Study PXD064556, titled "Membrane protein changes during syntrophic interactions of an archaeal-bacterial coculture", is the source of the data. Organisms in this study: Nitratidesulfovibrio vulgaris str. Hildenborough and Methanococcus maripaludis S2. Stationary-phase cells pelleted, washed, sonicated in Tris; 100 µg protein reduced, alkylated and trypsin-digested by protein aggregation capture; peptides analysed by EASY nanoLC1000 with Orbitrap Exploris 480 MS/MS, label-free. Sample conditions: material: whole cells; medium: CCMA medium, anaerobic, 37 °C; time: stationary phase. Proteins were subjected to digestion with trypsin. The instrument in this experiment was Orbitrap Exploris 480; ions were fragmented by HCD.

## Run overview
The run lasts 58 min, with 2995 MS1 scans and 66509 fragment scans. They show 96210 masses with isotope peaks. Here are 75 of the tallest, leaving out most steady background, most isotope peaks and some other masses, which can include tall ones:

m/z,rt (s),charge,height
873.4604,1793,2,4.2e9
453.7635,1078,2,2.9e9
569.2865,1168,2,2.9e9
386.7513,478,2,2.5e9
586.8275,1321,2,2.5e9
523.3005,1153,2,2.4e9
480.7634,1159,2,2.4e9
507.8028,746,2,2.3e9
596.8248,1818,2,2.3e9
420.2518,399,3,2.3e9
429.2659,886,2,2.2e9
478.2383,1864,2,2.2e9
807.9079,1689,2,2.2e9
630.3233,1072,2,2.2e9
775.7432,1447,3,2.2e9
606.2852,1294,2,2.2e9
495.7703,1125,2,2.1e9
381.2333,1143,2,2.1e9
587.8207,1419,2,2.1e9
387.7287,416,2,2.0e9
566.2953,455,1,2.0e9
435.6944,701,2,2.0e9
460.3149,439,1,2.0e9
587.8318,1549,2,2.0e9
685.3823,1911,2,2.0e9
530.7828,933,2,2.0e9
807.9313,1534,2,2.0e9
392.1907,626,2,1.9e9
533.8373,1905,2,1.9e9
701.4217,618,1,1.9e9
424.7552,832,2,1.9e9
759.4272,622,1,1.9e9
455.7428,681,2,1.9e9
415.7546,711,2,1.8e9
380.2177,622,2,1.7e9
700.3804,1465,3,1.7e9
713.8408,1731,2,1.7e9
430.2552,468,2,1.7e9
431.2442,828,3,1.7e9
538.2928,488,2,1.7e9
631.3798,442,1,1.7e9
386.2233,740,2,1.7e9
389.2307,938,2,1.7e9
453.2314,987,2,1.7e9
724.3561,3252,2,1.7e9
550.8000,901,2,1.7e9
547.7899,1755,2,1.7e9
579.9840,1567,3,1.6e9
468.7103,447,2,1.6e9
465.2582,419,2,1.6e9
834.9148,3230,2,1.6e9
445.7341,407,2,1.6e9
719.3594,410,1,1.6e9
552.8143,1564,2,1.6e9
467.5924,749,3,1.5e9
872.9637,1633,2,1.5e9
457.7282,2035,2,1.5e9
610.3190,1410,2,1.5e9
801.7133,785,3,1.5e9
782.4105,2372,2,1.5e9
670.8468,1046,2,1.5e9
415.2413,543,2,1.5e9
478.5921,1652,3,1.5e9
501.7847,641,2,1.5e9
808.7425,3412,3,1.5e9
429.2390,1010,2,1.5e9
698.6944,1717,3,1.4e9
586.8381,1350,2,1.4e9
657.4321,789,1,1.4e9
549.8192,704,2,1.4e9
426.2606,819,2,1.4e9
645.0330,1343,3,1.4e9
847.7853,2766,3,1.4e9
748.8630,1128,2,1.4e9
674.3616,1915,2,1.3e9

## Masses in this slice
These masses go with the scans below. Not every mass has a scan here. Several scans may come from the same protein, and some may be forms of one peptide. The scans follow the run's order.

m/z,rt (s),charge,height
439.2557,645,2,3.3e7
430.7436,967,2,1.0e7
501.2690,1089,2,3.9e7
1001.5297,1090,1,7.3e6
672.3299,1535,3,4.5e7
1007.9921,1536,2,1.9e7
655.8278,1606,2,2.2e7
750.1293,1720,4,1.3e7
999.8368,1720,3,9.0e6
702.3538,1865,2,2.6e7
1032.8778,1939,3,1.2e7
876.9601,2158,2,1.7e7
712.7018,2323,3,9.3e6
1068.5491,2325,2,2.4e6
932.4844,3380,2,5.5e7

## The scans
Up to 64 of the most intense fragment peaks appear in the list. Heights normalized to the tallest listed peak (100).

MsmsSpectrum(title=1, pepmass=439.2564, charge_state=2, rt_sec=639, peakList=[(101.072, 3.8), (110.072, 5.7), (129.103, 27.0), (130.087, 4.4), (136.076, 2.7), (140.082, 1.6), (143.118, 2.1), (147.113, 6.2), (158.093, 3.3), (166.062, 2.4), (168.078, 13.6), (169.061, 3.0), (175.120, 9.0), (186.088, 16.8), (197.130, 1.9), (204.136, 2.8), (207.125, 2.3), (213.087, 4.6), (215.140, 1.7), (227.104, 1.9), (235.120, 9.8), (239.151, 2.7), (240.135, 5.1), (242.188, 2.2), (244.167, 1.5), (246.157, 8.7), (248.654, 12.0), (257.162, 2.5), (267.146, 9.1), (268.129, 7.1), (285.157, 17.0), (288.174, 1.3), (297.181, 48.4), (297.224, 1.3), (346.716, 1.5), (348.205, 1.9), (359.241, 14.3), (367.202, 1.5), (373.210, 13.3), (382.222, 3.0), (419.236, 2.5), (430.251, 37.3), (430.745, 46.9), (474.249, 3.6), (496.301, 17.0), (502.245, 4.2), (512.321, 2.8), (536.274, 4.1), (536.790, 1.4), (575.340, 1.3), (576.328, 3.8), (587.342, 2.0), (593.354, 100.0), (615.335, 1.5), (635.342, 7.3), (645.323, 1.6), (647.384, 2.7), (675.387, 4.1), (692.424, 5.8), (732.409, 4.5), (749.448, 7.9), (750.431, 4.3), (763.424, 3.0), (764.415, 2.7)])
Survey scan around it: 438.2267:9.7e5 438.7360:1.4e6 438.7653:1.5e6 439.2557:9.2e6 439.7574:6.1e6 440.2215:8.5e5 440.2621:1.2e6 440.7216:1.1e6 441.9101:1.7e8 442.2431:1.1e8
Suggested sequence: QGVPHIAR
Estimated probability: 99%
Source protein: Transketolase (tkt, Q728S3, Nitratidesulfovibrio vulgaris)
Peaks accounted for: 175.120 y1; 246.157 y2; 359.241 y3; 496.301 y4; 248.654 y4++; 593.354 y5; 297.181 y5++; 692.424 y6; 346.716 y6++; 749.448 y7; 186.088 b2; 285.157 b3; 576.328 y5-NH3; 168.078 b2-H2O; 169.061 b2-NH3; 267.146 b3-H2O; 268.129 b3-NH3; 502.245 b5-NH3; 101.072 a1; 158.093 a2; 257.162 a3; 430.251 parent-H2O++; 430.745 parent-NH3++; 197.130 VP internal; 207.125 PH-CO internal; 235.120 PH internal; 348.205 PHI internal; 110.072 Imm-H

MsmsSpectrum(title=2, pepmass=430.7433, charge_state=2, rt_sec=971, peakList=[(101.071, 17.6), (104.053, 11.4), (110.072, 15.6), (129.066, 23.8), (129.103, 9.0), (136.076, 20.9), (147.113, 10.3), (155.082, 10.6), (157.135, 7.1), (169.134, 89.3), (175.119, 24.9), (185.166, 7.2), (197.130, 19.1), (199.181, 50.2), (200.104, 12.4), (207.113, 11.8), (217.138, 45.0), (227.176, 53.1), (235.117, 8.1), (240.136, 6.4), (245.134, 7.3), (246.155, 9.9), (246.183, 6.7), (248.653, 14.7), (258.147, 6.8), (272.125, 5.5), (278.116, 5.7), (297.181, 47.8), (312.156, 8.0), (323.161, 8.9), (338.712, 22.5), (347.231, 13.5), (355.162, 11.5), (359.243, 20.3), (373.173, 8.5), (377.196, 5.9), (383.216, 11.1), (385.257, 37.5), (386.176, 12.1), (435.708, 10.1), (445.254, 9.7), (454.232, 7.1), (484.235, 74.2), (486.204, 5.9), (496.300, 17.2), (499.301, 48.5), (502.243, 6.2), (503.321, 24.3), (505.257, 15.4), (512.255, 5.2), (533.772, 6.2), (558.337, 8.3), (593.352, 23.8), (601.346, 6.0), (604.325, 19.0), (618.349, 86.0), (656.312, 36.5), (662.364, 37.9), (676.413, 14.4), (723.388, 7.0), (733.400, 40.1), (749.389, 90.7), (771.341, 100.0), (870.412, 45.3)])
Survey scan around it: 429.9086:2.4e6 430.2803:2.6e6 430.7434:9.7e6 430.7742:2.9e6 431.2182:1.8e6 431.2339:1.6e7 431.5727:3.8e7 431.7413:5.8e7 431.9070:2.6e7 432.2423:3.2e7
Against scan 1, the neutral mass is about 17.03 Da lighter. Recurring here: scan 1's y1, y2, y3, y4, y4++, y5 and y5++.
Suggested sequence: [-17.0265]-QGVPHIAR
Estimated probability: 98%
Source protein: Transketolase (tkt, Q728S3, Nitratidesulfovibrio vulgaris)
Peaks accounted for: 175.119 y1; 246.155 y2; 359.243 y3; 496.300 y4; 248.653 y4++; 593.352 y5; 297.181 y5++; 502.243 b5; 484.235 b5-H2O; 240.136 a3; 101.071 Imm-Q; 110.072 Imm-H
Another precursor seems to contribute: IMDGVTVK [z=2] - 147.113 y1; 245.134 b2; 246.183 y2; 347.231 y3; 503.321 y5; 618.349 y6; 749.389 y7

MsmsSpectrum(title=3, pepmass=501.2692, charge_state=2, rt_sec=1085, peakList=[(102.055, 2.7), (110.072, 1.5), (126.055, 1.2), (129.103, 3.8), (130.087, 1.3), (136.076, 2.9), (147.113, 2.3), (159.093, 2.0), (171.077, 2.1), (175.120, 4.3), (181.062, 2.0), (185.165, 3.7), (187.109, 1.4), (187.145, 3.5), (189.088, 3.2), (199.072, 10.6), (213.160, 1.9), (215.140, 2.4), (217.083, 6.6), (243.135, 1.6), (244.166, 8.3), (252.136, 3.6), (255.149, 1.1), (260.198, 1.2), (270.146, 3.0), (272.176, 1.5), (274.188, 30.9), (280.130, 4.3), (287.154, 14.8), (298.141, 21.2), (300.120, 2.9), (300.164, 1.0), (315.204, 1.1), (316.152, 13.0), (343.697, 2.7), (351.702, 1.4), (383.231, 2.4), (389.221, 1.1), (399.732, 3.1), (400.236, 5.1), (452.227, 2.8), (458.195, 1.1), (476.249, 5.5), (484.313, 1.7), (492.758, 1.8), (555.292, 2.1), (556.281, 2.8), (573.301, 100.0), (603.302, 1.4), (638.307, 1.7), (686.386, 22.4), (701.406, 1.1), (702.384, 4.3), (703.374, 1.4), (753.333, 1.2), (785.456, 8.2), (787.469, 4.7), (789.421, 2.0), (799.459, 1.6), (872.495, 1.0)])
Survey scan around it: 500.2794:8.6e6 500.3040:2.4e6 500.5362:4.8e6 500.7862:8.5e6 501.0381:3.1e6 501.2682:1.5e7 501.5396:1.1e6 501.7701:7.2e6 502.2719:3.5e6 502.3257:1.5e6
Suggested sequence: ESVLPSDVR
Estimated probability: 99%
Source protein: Transketolase (tkt, Q728S3, Nitratidesulfovibrio vulgaris)
Peaks accounted for: 175.120 y1; 274.188 y2; 476.249 y4; 573.301 y5; 287.154 y5++; 686.386 y6; 343.697 y6++; 785.456 y7; 872.495 y8; 217.083 b2; 316.152 b3; 555.292 y5-H2O; 556.281 y5-NH3; 199.072 b2-H2O; 298.141 b3-H2O; 102.055 a1; 189.088 a2; 492.758 parent-NH3++; 185.165 VL-CO internal; 187.109 SV internal; 213.160 VL internal; 300.120 PSD internal

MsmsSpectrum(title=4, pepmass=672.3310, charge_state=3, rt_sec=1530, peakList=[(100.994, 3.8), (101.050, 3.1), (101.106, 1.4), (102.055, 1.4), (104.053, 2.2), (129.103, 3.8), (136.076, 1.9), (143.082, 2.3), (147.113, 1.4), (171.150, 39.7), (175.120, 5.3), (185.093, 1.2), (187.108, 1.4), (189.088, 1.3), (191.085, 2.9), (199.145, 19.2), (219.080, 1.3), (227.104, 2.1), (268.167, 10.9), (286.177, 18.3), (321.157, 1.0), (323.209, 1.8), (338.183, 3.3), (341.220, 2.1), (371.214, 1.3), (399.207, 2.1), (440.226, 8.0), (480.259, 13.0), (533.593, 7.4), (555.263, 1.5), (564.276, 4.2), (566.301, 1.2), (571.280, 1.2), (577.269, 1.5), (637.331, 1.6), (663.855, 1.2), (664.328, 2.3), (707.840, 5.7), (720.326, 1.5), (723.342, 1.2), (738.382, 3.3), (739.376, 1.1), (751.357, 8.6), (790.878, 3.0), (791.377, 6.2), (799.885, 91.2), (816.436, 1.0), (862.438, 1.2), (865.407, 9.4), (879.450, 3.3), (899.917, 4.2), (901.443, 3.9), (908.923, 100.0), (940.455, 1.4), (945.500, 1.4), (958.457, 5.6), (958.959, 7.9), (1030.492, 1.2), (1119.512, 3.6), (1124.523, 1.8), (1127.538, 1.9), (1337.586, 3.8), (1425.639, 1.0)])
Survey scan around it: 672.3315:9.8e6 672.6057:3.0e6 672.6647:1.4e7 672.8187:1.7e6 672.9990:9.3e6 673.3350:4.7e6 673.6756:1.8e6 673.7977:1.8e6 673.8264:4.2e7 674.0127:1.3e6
Suggested sequence: VVSMPSSSVFDRQDAAYR
Estimated probability: 99%
Source protein: Transketolase (tkt, Q728S3, Nitratidesulfovibrio vulgaris)
Peaks accounted for: 175.120 y1; 338.183 y2; 480.259 y4; 723.342 y6; 879.450 y7; 440.226 y7++; 571.280 y9++; 664.328 y11++; 707.840 y12++; 751.357 y13++; 799.885 y14++; 865.407 y15++; 908.923 y16++; 958.457 y17++; 199.145 b2; 286.177 b3; 321.157 y2-NH3; 577.269 y5-H2O; 1124.523 y9-NH3; 790.878 y14-H2O++; 791.377 y14-NH3++; 899.917 y16-H2O++; 268.167 b3-H2O; 399.207 b4-H2O; 171.150 a2; 143.082 AA internal; 185.093 PS internal; 187.108 VS internal; 191.085 SM-CO internal; 219.080 SM internal; 104.053 Imm-M; 136.076 Imm-Y; 958.959 y17++ 13C

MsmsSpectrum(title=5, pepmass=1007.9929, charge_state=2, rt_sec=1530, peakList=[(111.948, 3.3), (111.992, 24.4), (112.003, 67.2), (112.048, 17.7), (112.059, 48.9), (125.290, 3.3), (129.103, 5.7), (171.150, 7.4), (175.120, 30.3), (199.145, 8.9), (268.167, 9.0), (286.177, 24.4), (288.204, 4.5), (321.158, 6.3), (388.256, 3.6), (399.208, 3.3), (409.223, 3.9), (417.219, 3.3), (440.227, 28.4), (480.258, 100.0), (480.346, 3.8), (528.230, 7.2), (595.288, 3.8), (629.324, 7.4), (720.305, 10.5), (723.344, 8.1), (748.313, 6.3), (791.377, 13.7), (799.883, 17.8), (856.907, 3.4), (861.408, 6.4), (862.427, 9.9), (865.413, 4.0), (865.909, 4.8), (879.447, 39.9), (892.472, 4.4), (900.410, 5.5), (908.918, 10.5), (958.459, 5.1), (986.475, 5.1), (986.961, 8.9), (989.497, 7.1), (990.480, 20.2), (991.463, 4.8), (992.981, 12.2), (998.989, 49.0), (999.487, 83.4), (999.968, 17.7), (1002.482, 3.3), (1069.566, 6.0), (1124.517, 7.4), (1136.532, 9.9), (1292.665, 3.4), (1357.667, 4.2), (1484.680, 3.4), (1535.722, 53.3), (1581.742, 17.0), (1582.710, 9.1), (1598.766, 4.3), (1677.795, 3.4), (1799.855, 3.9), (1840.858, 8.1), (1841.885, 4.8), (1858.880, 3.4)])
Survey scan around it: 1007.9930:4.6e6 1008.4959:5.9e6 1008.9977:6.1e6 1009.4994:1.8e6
The same neutral mass as scan 4, in a different charge state and at about the same time. The peaks in common include that scan's y1, y4, y6, y7, y14++, y15++, y16++ and y17++.
Suggested sequence: VVSMPSSSVFDRQDAAYR
Estimated probability: 99%
Source protein: Transketolase (tkt, Q728S3, Nitratidesulfovibrio vulgaris)
Peaks accounted for: 175.120 y1; 409.223 y3; 480.258 y4; 595.288 y5; 723.344 y6; 879.447 y7; 1598.766 y14; 799.883 y14++; 865.413 y15++; 908.918 y16++; 958.459 y17++; 199.145 b2; 286.177 b3; 417.219 b4; 1136.532 b11; 1535.722 b14; 1677.795 b16; 1840.858 b17; 321.158 y2-NH3; 862.427 y7-NH3; 1124.517 y9-NH3; 1484.680 y13-NH3; 1581.742 y14-NH3; 791.377 y14-NH3++; 900.410 y16-NH3++; 268.167 b3-H2O; 399.208 b4-H2O; 171.150 a2; 998.989 parent-H2O++; 999.487 parent-NH3++; 865.909 y15++ 13C

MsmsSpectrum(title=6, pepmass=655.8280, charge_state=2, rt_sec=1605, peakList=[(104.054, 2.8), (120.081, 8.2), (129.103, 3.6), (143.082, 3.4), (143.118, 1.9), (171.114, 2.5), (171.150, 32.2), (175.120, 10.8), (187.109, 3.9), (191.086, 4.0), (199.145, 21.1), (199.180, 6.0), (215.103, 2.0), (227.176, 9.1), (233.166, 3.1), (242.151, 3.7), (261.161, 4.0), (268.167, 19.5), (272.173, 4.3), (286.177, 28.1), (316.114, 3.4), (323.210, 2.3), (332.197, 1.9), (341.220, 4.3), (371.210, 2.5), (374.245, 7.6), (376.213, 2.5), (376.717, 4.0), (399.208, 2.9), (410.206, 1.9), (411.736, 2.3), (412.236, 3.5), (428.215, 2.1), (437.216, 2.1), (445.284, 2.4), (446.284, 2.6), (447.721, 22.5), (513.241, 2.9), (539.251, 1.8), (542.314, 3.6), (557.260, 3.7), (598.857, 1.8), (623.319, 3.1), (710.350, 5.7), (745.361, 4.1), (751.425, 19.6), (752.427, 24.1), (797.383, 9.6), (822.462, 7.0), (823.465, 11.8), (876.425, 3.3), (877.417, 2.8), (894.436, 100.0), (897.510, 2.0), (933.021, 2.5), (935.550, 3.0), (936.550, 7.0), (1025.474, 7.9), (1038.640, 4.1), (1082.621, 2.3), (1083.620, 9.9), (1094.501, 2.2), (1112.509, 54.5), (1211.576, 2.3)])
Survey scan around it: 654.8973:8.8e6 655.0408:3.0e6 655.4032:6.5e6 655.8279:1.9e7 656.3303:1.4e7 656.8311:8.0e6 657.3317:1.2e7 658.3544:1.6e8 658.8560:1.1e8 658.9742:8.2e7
Relative to scan 4, this peptide measures about 704.33 Da lighter. Recurring here: scan 4's b2, b3 and y1. Shifted by that mass, divided by the ion's charge: scan 4's y14++ to 447.721 (y8++ here), y15++ to 513.241 (y9++ here).
Suggested sequence: VVSMPSSSVFDR
Estimated probability: 99%
Source protein: Transketolase (tkt, Q728S3, Nitratidesulfovibrio vulgaris)
Peaks accounted for: 175.120 y1; 437.216 y3; 623.319 y5; 710.350 y6; 797.383 y7; 894.436 y8; 447.721 y8++; 1025.474 y9; 513.241 y9++; 1112.509 y10; 1211.576 y11; 199.145 b2; 286.177 b3; 876.425 y8-H2O; 877.417 y8-NH3; 1094.501 y10-H2O; 268.167 b3-H2O; 399.208 b4-H2O; 171.150 a2; 187.109 VS internal; 104.054 Imm-M; 120.081 Imm-F
Another precursor seems to contribute: ILFLAPAHAVTR [z=2] - 227.176 b2; 374.245 b3; 751.425 y7; 822.462 y8; 935.550 y9; 1082.621 y10

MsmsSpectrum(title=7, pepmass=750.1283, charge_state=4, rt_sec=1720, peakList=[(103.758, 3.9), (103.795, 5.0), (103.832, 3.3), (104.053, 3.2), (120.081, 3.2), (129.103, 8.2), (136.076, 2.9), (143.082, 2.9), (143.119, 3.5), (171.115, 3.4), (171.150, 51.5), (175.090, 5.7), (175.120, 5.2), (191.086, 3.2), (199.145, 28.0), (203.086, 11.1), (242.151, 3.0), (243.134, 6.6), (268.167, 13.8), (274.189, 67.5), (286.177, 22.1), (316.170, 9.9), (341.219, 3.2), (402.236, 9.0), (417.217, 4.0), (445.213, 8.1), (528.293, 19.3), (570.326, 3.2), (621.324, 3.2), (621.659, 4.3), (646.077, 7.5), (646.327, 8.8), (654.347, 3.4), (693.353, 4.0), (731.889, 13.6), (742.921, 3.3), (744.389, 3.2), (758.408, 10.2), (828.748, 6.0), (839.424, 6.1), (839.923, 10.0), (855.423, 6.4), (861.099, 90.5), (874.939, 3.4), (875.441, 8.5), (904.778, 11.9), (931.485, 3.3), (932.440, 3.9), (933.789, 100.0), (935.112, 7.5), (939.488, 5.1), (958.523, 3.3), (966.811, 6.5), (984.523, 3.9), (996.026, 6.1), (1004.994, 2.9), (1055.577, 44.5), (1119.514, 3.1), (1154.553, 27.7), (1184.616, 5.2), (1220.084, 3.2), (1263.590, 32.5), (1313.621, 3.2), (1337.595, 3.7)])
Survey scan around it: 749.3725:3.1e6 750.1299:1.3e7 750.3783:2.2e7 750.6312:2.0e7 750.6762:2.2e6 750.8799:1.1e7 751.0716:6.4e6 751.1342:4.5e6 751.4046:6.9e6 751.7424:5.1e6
Against scan 5, the neutral mass is about 982.51 Da heavier. The peaks in common include scan 5's b2, b3, b4 and y1.
Suggested sequence: VVSMPSSSVFDRQDAAYRESVLPSDVR
Estimated probability: 90%
Source protein: Transketolase (tkt, Q728S3, Nitratidesulfovibrio vulgaris)
Peaks accounted for: 175.120 y1; 274.189 y2; 731.889 y13++; 931.485 y16++; 621.324 y16+++; 828.748 y22+++; 861.099 y23+++; 904.778 y24+++; 933.789 y25+++; 966.811 y26+++; 199.145 b2; 286.177 b3; 417.217 b4; 268.167 b3-H2O; 171.150 a2; 143.082 AA internal; 104.053 Imm-M; 120.081 Imm-F; 136.076 Imm-Y; 621.659 y16+++ 13C
Another precursor seems to contribute: AMLEPSLGGIEPGTK [z=2] - 203.086 b2; 316.170 b3; 402.236 y4; 445.213 b4; 758.408 y8; 958.523 y10; 1055.577 y11; 1184.616 y12

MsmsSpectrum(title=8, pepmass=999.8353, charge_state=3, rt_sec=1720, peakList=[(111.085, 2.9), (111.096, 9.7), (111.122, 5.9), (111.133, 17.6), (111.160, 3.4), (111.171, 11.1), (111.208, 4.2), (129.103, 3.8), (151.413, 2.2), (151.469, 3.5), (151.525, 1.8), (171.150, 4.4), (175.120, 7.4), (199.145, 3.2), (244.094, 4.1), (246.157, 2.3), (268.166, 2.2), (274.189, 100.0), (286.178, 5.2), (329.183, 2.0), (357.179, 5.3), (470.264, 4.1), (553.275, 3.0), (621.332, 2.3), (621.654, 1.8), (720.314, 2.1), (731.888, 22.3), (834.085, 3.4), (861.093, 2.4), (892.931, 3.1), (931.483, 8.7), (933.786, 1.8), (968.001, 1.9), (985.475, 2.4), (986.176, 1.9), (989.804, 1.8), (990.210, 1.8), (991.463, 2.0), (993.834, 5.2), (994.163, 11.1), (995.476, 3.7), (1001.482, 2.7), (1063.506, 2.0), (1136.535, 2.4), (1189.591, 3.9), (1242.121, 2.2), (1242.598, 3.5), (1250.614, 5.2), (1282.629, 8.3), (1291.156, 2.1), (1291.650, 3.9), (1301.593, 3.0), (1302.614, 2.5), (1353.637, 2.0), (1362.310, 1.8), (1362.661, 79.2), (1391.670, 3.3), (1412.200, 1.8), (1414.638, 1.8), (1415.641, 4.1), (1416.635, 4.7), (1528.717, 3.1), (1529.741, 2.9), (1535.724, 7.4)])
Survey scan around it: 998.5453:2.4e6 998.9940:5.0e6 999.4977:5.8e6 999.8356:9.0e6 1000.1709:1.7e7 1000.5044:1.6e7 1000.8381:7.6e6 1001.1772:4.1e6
Same neutral mass as scan 7, in a different charge state and at about the same time. Shared peaks include scan 7's b2, b3, y1, y2, y13++, y16++ and y25+++.
Suggested sequence: VVSMPSSSVFDRQDAAYRESVLPSDVR
Estimated probability: 90%
Source protein: Transketolase (tkt, Q728S3, Nitratidesulfovibrio vulgaris)
Peaks accounted for: 175.120 y1; 274.189 y2; 731.888 y13++; 931.483 y16++; 933.786 y25+++; 199.145 b2; 286.178 b3; 1136.535 b11; 1535.724 b14; 1063.506 b19++; 1362.661 b25++; 1412.200 b26++; 1282.629 y23-NH3++; 1391.670 y25-NH3++; 268.166 b3-H2O; 171.150 a2; 993.834 parent-H2O+++; 994.163 parent-NH3+++
Another precursor seems to contribute: GGEIIINGNAENYVGSAYR [z=2] - 244.094 b3; 357.179 b4; 470.264 b5; 553.275 y5; 1414.638 y13

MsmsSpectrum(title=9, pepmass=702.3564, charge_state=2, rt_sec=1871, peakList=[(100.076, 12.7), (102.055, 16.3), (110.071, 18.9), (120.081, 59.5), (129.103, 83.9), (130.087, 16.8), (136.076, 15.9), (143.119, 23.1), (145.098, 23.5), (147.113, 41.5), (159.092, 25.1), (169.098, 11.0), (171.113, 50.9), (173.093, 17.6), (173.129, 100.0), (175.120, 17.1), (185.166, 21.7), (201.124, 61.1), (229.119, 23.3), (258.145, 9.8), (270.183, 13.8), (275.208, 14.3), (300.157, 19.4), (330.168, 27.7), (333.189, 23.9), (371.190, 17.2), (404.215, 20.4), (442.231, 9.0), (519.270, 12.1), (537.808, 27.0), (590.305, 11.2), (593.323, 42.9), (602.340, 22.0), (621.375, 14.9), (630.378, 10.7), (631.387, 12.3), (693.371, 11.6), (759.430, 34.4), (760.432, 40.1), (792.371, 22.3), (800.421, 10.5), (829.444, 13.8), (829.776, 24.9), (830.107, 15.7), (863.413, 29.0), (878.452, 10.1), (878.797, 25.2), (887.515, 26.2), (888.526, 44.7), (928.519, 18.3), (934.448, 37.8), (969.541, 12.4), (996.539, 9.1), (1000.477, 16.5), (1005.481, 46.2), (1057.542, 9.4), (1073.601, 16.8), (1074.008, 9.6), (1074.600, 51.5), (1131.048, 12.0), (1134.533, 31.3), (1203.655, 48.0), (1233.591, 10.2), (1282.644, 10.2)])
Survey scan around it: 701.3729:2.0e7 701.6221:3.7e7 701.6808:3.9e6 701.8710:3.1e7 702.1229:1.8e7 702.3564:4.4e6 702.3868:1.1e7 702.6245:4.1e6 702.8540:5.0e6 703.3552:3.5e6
Suggested sequence: VAVEAAASDAWWK
Estimated probability: 99%
Source protein: Transketolase (tkt, Q728S3, Nitratidesulfovibrio vulgaris)
Peaks accounted for: 147.113 y1; 333.189 y2; 519.270 y3; 590.305 y4; 792.371 y6; 863.413 y7; 934.448 y8; 1005.481 y9; 1134.533 y10; 1233.591 y11; 171.113 b2; 270.183 b3; 129.103 y1-H2O; 130.087 y1-NH3; 143.119 a2; 300.157 AVE internal; 102.055 Imm-E; 159.092 Imm-W

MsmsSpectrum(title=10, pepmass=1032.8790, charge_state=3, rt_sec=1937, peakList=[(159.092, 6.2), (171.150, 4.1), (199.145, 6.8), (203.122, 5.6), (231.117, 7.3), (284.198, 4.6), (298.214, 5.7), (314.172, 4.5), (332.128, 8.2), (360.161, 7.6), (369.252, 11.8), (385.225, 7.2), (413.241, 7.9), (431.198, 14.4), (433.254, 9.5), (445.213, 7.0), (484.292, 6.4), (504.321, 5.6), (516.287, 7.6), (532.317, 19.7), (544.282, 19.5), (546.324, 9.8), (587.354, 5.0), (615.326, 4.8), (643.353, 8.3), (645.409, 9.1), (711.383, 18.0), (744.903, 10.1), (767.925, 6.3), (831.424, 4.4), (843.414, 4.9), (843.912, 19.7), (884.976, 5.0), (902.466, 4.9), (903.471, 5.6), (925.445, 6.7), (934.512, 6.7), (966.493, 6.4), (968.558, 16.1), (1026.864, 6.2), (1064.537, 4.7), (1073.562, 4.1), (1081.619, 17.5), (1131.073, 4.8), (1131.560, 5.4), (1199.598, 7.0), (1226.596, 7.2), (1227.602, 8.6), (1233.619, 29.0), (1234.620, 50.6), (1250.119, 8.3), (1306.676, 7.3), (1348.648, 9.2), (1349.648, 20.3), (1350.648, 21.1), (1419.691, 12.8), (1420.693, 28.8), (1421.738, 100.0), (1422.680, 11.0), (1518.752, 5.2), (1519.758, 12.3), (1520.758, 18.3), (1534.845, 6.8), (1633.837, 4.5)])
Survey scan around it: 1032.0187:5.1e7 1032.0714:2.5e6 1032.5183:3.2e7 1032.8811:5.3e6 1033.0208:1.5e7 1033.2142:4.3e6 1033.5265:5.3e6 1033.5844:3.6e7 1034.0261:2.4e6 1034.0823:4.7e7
Suggested sequence: VVWVLTHDSIGVGEDGPTHQPVEQLGGLR at M+1
Estimated probability: 90%
Source protein: Transketolase (tkt, Q728S3, Nitratidesulfovibrio vulgaris)
Peaks accounted for: 968.558 y9; 744.903 y14++; 1073.562 y21++; 1131.073 y22++; 1199.598 y23++; 1250.119 y24++; 1306.676 y25++; 966.493 y27+++; 199.145 b2; 385.225 b3; 484.292 b4; 1064.537 b20++; 171.150 a2; 1026.864 parent-NH3+++; 159.092 Imm-W

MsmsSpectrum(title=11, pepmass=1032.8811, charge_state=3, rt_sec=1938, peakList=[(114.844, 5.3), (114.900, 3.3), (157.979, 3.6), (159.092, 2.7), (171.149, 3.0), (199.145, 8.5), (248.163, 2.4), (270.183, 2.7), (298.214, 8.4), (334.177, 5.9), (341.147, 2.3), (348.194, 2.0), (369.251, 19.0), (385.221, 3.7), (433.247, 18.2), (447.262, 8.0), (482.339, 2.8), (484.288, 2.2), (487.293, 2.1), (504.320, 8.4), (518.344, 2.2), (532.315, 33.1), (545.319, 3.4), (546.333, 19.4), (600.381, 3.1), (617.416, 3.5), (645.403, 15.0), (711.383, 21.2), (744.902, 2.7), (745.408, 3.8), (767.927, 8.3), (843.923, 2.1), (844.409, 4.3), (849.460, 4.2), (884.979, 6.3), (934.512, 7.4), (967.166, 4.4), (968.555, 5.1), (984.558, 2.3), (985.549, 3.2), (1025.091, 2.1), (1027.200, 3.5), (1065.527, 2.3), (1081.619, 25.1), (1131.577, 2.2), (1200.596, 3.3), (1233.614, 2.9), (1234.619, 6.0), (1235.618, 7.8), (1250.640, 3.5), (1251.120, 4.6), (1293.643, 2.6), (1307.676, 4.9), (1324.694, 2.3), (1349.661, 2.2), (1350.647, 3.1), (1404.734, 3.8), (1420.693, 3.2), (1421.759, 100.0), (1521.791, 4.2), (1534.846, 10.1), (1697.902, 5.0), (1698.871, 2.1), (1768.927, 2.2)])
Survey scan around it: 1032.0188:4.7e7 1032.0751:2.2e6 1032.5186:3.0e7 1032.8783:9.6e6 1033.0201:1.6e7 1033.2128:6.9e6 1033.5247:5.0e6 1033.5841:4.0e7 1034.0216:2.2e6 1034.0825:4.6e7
Suggested sequence: VVWVLTHDSIGVGEDGPTHQPVEQLGGLR at M+1
Estimated probability: 60%
Source protein: Transketolase (tkt, Q728S3, Nitratidesulfovibrio vulgaris), if the peptide is right
Peaks accounted for: 968.555 y9; 744.902 y14++; 199.145 b2; 385.221 b3; 484.288 b4; 171.149 a2; 159.092 Imm-W; 745.408 y14++ 13C

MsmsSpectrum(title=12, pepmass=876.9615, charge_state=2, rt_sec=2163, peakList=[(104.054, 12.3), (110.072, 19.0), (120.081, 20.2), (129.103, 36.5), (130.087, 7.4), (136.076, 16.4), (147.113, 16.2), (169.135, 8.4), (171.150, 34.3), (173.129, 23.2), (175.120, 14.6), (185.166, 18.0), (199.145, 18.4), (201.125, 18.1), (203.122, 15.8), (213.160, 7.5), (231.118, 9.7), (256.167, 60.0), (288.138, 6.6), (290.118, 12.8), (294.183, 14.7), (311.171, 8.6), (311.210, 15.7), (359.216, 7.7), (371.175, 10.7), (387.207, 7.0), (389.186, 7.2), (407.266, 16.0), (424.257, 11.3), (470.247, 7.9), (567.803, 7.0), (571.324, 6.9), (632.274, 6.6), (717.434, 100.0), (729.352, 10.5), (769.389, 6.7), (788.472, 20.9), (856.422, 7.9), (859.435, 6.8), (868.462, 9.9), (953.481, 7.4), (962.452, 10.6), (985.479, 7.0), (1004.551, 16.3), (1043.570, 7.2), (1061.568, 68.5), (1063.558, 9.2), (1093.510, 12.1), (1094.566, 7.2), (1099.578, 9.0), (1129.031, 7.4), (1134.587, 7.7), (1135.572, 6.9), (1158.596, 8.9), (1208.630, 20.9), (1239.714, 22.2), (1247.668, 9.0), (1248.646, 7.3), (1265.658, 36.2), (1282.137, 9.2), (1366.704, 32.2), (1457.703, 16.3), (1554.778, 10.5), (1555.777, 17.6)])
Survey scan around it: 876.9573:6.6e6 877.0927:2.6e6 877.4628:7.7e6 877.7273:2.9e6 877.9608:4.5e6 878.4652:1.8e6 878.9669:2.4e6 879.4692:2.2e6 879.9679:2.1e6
Suggested sequence: VVGMTGFGESAPGGVLFK
Estimated probability: 99%
Source protein: Transketolase (tkt, Q728S3, Nitratidesulfovibrio vulgaris)
Peaks accounted for: 147.113 y1; 294.183 y2; 407.266 y3; 717.434 y7; 788.472 y8; 1004.551 y10; 1061.568 y11; 1208.630 y12; 1265.658 y13; 1366.704 y14; 1554.778 y16; 199.145 b2; 256.167 b3; 387.207 b4; 129.103 y1-H2O; 130.087 y1-NH3; 470.247 b5-H2O; 171.150 a2; 359.216 a4; 185.166 VL-CO internal; 213.160 VL internal; 288.138 VGM internal; 290.118 GMT internal; 311.171 PGGV internal; 389.186 VGMT internal; 424.257 PGGVL internal; 571.324 PGGVLF internal; 104.054 Imm-M; 120.081 Imm-F; 1555.777 y16 13C

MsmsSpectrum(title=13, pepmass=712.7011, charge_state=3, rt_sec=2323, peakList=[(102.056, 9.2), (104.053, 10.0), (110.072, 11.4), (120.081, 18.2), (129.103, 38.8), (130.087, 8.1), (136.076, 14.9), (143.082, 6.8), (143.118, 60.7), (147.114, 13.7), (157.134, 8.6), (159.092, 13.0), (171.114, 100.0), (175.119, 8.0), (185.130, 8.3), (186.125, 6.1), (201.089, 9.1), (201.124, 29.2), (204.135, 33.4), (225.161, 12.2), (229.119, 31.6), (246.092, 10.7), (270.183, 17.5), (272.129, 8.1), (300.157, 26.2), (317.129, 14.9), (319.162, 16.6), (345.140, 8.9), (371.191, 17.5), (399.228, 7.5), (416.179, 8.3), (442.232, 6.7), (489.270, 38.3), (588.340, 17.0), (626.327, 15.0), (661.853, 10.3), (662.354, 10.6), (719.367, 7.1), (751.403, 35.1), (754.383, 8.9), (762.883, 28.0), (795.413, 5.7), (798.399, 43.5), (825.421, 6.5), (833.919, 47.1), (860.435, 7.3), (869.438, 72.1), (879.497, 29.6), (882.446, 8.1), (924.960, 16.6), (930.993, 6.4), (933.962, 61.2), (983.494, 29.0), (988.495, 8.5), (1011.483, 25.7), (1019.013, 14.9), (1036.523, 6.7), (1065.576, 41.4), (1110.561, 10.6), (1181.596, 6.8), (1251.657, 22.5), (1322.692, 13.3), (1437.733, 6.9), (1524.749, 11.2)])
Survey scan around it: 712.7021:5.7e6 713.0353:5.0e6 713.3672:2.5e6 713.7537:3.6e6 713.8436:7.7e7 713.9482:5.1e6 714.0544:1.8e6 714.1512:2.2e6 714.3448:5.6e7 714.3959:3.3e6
Compared with scan 9, this peptide measures about 732.38 Da heavier. Shared peaks include that scan's b2, b3 and y1. Shifted by that mass: scan 9's y2 to 1065.576 (y9 here), y3 to 1251.657 (y10 here), y4 to 1322.692 (y11 here), y6 to 1524.749 (y13 here).
Suggested sequence: VAVEAAASDAWWKYVGLDGK
Estimated probability: 99%
Source protein: Transketolase (tkt, Q728S3, Nitratidesulfovibrio vulgaris)
Peaks accounted for: 147.114 y1; 204.135 y2; 319.162 y3; 489.270 y5; 588.340 y6; 751.403 y7; 879.497 y8; 1065.576 y9; 1251.657 y10; 626.327 y10++; 1322.692 y11; 661.853 y11++; 1437.733 y12; 719.367 y12++; 1524.749 y13; 762.883 y13++; 798.399 y14++; 833.919 y15++; 869.438 y16++; 933.962 y17++; 983.494 y18++; 1019.013 y19++; 171.114 b2; 270.183 b3; 399.228 b4; 129.103 y1-H2O; 130.087 y1-NH3; 186.125 y2-H2O; 860.435 y16-H2O++; 924.960 y17-H2O++; 143.118 a2; 143.082 AA internal; 201.089 EA internal; 201.124 VE-CO internal; 229.119 VE internal; 300.157 AVE internal; 345.140 AASD internal; 102.056 Imm-E; 136.076 Imm-Y; 159.092 Imm-W; 662.354 y11++ 13C

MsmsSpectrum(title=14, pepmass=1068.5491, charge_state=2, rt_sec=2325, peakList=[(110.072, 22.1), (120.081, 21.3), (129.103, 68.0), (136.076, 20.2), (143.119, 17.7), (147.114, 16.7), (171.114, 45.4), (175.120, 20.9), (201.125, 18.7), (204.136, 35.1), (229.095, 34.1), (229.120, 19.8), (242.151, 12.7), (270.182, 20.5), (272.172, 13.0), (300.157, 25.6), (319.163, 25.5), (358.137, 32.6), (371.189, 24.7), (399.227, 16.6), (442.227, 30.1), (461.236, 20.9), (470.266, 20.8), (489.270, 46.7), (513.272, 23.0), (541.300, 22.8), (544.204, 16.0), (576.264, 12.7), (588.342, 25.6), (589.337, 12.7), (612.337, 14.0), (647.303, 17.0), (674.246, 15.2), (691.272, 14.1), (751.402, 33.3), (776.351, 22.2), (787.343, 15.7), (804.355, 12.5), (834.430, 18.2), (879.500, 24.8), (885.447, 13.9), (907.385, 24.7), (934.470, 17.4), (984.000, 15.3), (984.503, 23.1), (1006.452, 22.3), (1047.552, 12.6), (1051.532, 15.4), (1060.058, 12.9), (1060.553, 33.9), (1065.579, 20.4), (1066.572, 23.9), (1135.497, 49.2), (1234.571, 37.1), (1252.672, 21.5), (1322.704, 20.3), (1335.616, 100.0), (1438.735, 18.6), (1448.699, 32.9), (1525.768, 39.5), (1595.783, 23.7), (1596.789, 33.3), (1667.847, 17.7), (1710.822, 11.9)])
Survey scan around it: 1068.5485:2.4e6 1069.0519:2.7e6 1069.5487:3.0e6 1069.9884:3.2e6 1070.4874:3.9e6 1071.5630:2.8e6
Same neutral mass as scan 13, in a different charge state and at about the same time. Recurring here: that scan's y2, y3, y5, y6, y7, y8, y9 and y11.
Suggested sequence: VAVEAAASDAWWKYVGLDGK
Estimated probability: 99%
Source protein: Transketolase (tkt, Q728S3, Nitratidesulfovibrio vulgaris)
Peaks accounted for: 147.114 y1; 204.136 y2; 319.163 y3; 489.270 y5; 588.342 y6; 751.402 y7; 879.500 y8; 1065.579 y9; 1322.704 y11; 1595.783 y14; 171.114 b2; 270.182 b3; 399.227 b4; 470.266 b5; 541.300 b6; 612.337 b7; 129.103 y1-H2O; 143.119 a2; 300.157 AVE internal; 136.076 Imm-Y; 1596.789 y14 13C

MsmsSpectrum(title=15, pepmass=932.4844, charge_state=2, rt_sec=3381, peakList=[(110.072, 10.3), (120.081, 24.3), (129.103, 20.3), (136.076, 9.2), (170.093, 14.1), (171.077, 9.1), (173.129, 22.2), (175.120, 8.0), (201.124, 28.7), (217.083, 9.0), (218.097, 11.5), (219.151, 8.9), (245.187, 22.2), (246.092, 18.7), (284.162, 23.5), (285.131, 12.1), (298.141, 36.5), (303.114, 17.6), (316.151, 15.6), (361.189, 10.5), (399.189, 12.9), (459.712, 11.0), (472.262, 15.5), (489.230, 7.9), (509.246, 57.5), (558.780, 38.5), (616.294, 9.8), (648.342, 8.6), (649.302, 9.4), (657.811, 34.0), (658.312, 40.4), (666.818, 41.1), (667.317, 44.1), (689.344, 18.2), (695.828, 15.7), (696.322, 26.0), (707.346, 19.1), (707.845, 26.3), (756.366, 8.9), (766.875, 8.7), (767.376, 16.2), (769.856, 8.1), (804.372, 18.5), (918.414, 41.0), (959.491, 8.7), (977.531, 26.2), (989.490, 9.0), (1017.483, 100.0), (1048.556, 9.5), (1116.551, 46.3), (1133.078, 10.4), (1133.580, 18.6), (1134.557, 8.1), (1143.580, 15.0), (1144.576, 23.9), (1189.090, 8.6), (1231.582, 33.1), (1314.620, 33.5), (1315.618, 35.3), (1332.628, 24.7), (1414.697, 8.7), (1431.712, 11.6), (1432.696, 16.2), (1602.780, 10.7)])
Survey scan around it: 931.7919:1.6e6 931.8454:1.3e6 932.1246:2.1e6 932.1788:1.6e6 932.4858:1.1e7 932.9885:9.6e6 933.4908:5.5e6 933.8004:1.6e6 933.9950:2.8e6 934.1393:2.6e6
Suggested sequence: HFGFTVDNVVDTVTSLL
Estimated probability: 99%
Source protein: Transketolase (tkt, Q728S3, Nitratidesulfovibrio vulgaris)
Peaks accounted for: 245.187 y2; 489.230 b4; 689.344 b6; 804.372 b7; 918.414 b8; 459.712 b8++; 1017.483 b9; 509.246 b9++; 1116.551 b10; 558.780 b10++; 1231.582 b11; 616.294 b11++; 1332.628 b12; 666.818 b12++; 766.875 b14++; 1314.620 b12-H2O; 657.811 b12-H2O++; 707.346 b13-H2O++; 707.845 b13-NH3++; 989.490 a9; 173.129 TV-CO internal; 201.124 TV internal; 217.083 DT internal; 298.141 TVD-H2O internal; 316.151 TVD internal; 110.072 Imm-H; 120.081 Imm-F; 658.312 b12-H2O++ 13C; 667.317 b12++ 13C; 1315.618 b12-H2O 13C

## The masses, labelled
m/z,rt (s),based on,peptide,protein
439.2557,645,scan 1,QGVPHIAR,tkt
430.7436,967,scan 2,[-17.0265]-QGVPHIAR,tkt
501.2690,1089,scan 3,ESVLPSDVR,tkt
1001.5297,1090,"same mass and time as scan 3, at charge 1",ESVLPSDVR,tkt
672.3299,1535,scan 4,VVSMPSSSVFDRQDAAYR,tkt
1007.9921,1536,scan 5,VVSMPSSSVFDRQDAAYR,tkt
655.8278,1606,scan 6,VVSMPSSSVFDR,tkt
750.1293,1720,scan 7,VVSMPSSSVFDRQDAAYRESVLPSDVR,tkt
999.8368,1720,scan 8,VVSMPSSSVFDRQDAAYRESVLPSDVR,tkt
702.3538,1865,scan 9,VAVEAAASDAWWK,tkt
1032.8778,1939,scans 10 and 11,VVWVLTHDSIGVGEDGPTHQPVEQLGGLR at M+1,tkt
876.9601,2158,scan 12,VVGMTGFGESAPGGVLFK,tkt
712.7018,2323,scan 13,VAVEAAASDAWWKYVGLDGK,tkt
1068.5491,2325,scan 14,VAVEAAASDAWWKYVGLDGK,tkt
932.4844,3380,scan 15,HFGFTVDNVVDTVTSLL,tkt

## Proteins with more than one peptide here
- Scans 1, 2, 3, 4, 5, 6, 7, 8, 9, 10, 12, 13, 14 and 15: 10 peptides of Transketolase (tkt, Q728S3, Nitratidesulfovibrio vulgaris). These scans cover residues 456-484, 522-529, 581-607 and 610-664 of its 664 residues. Scan 11 may belong here too.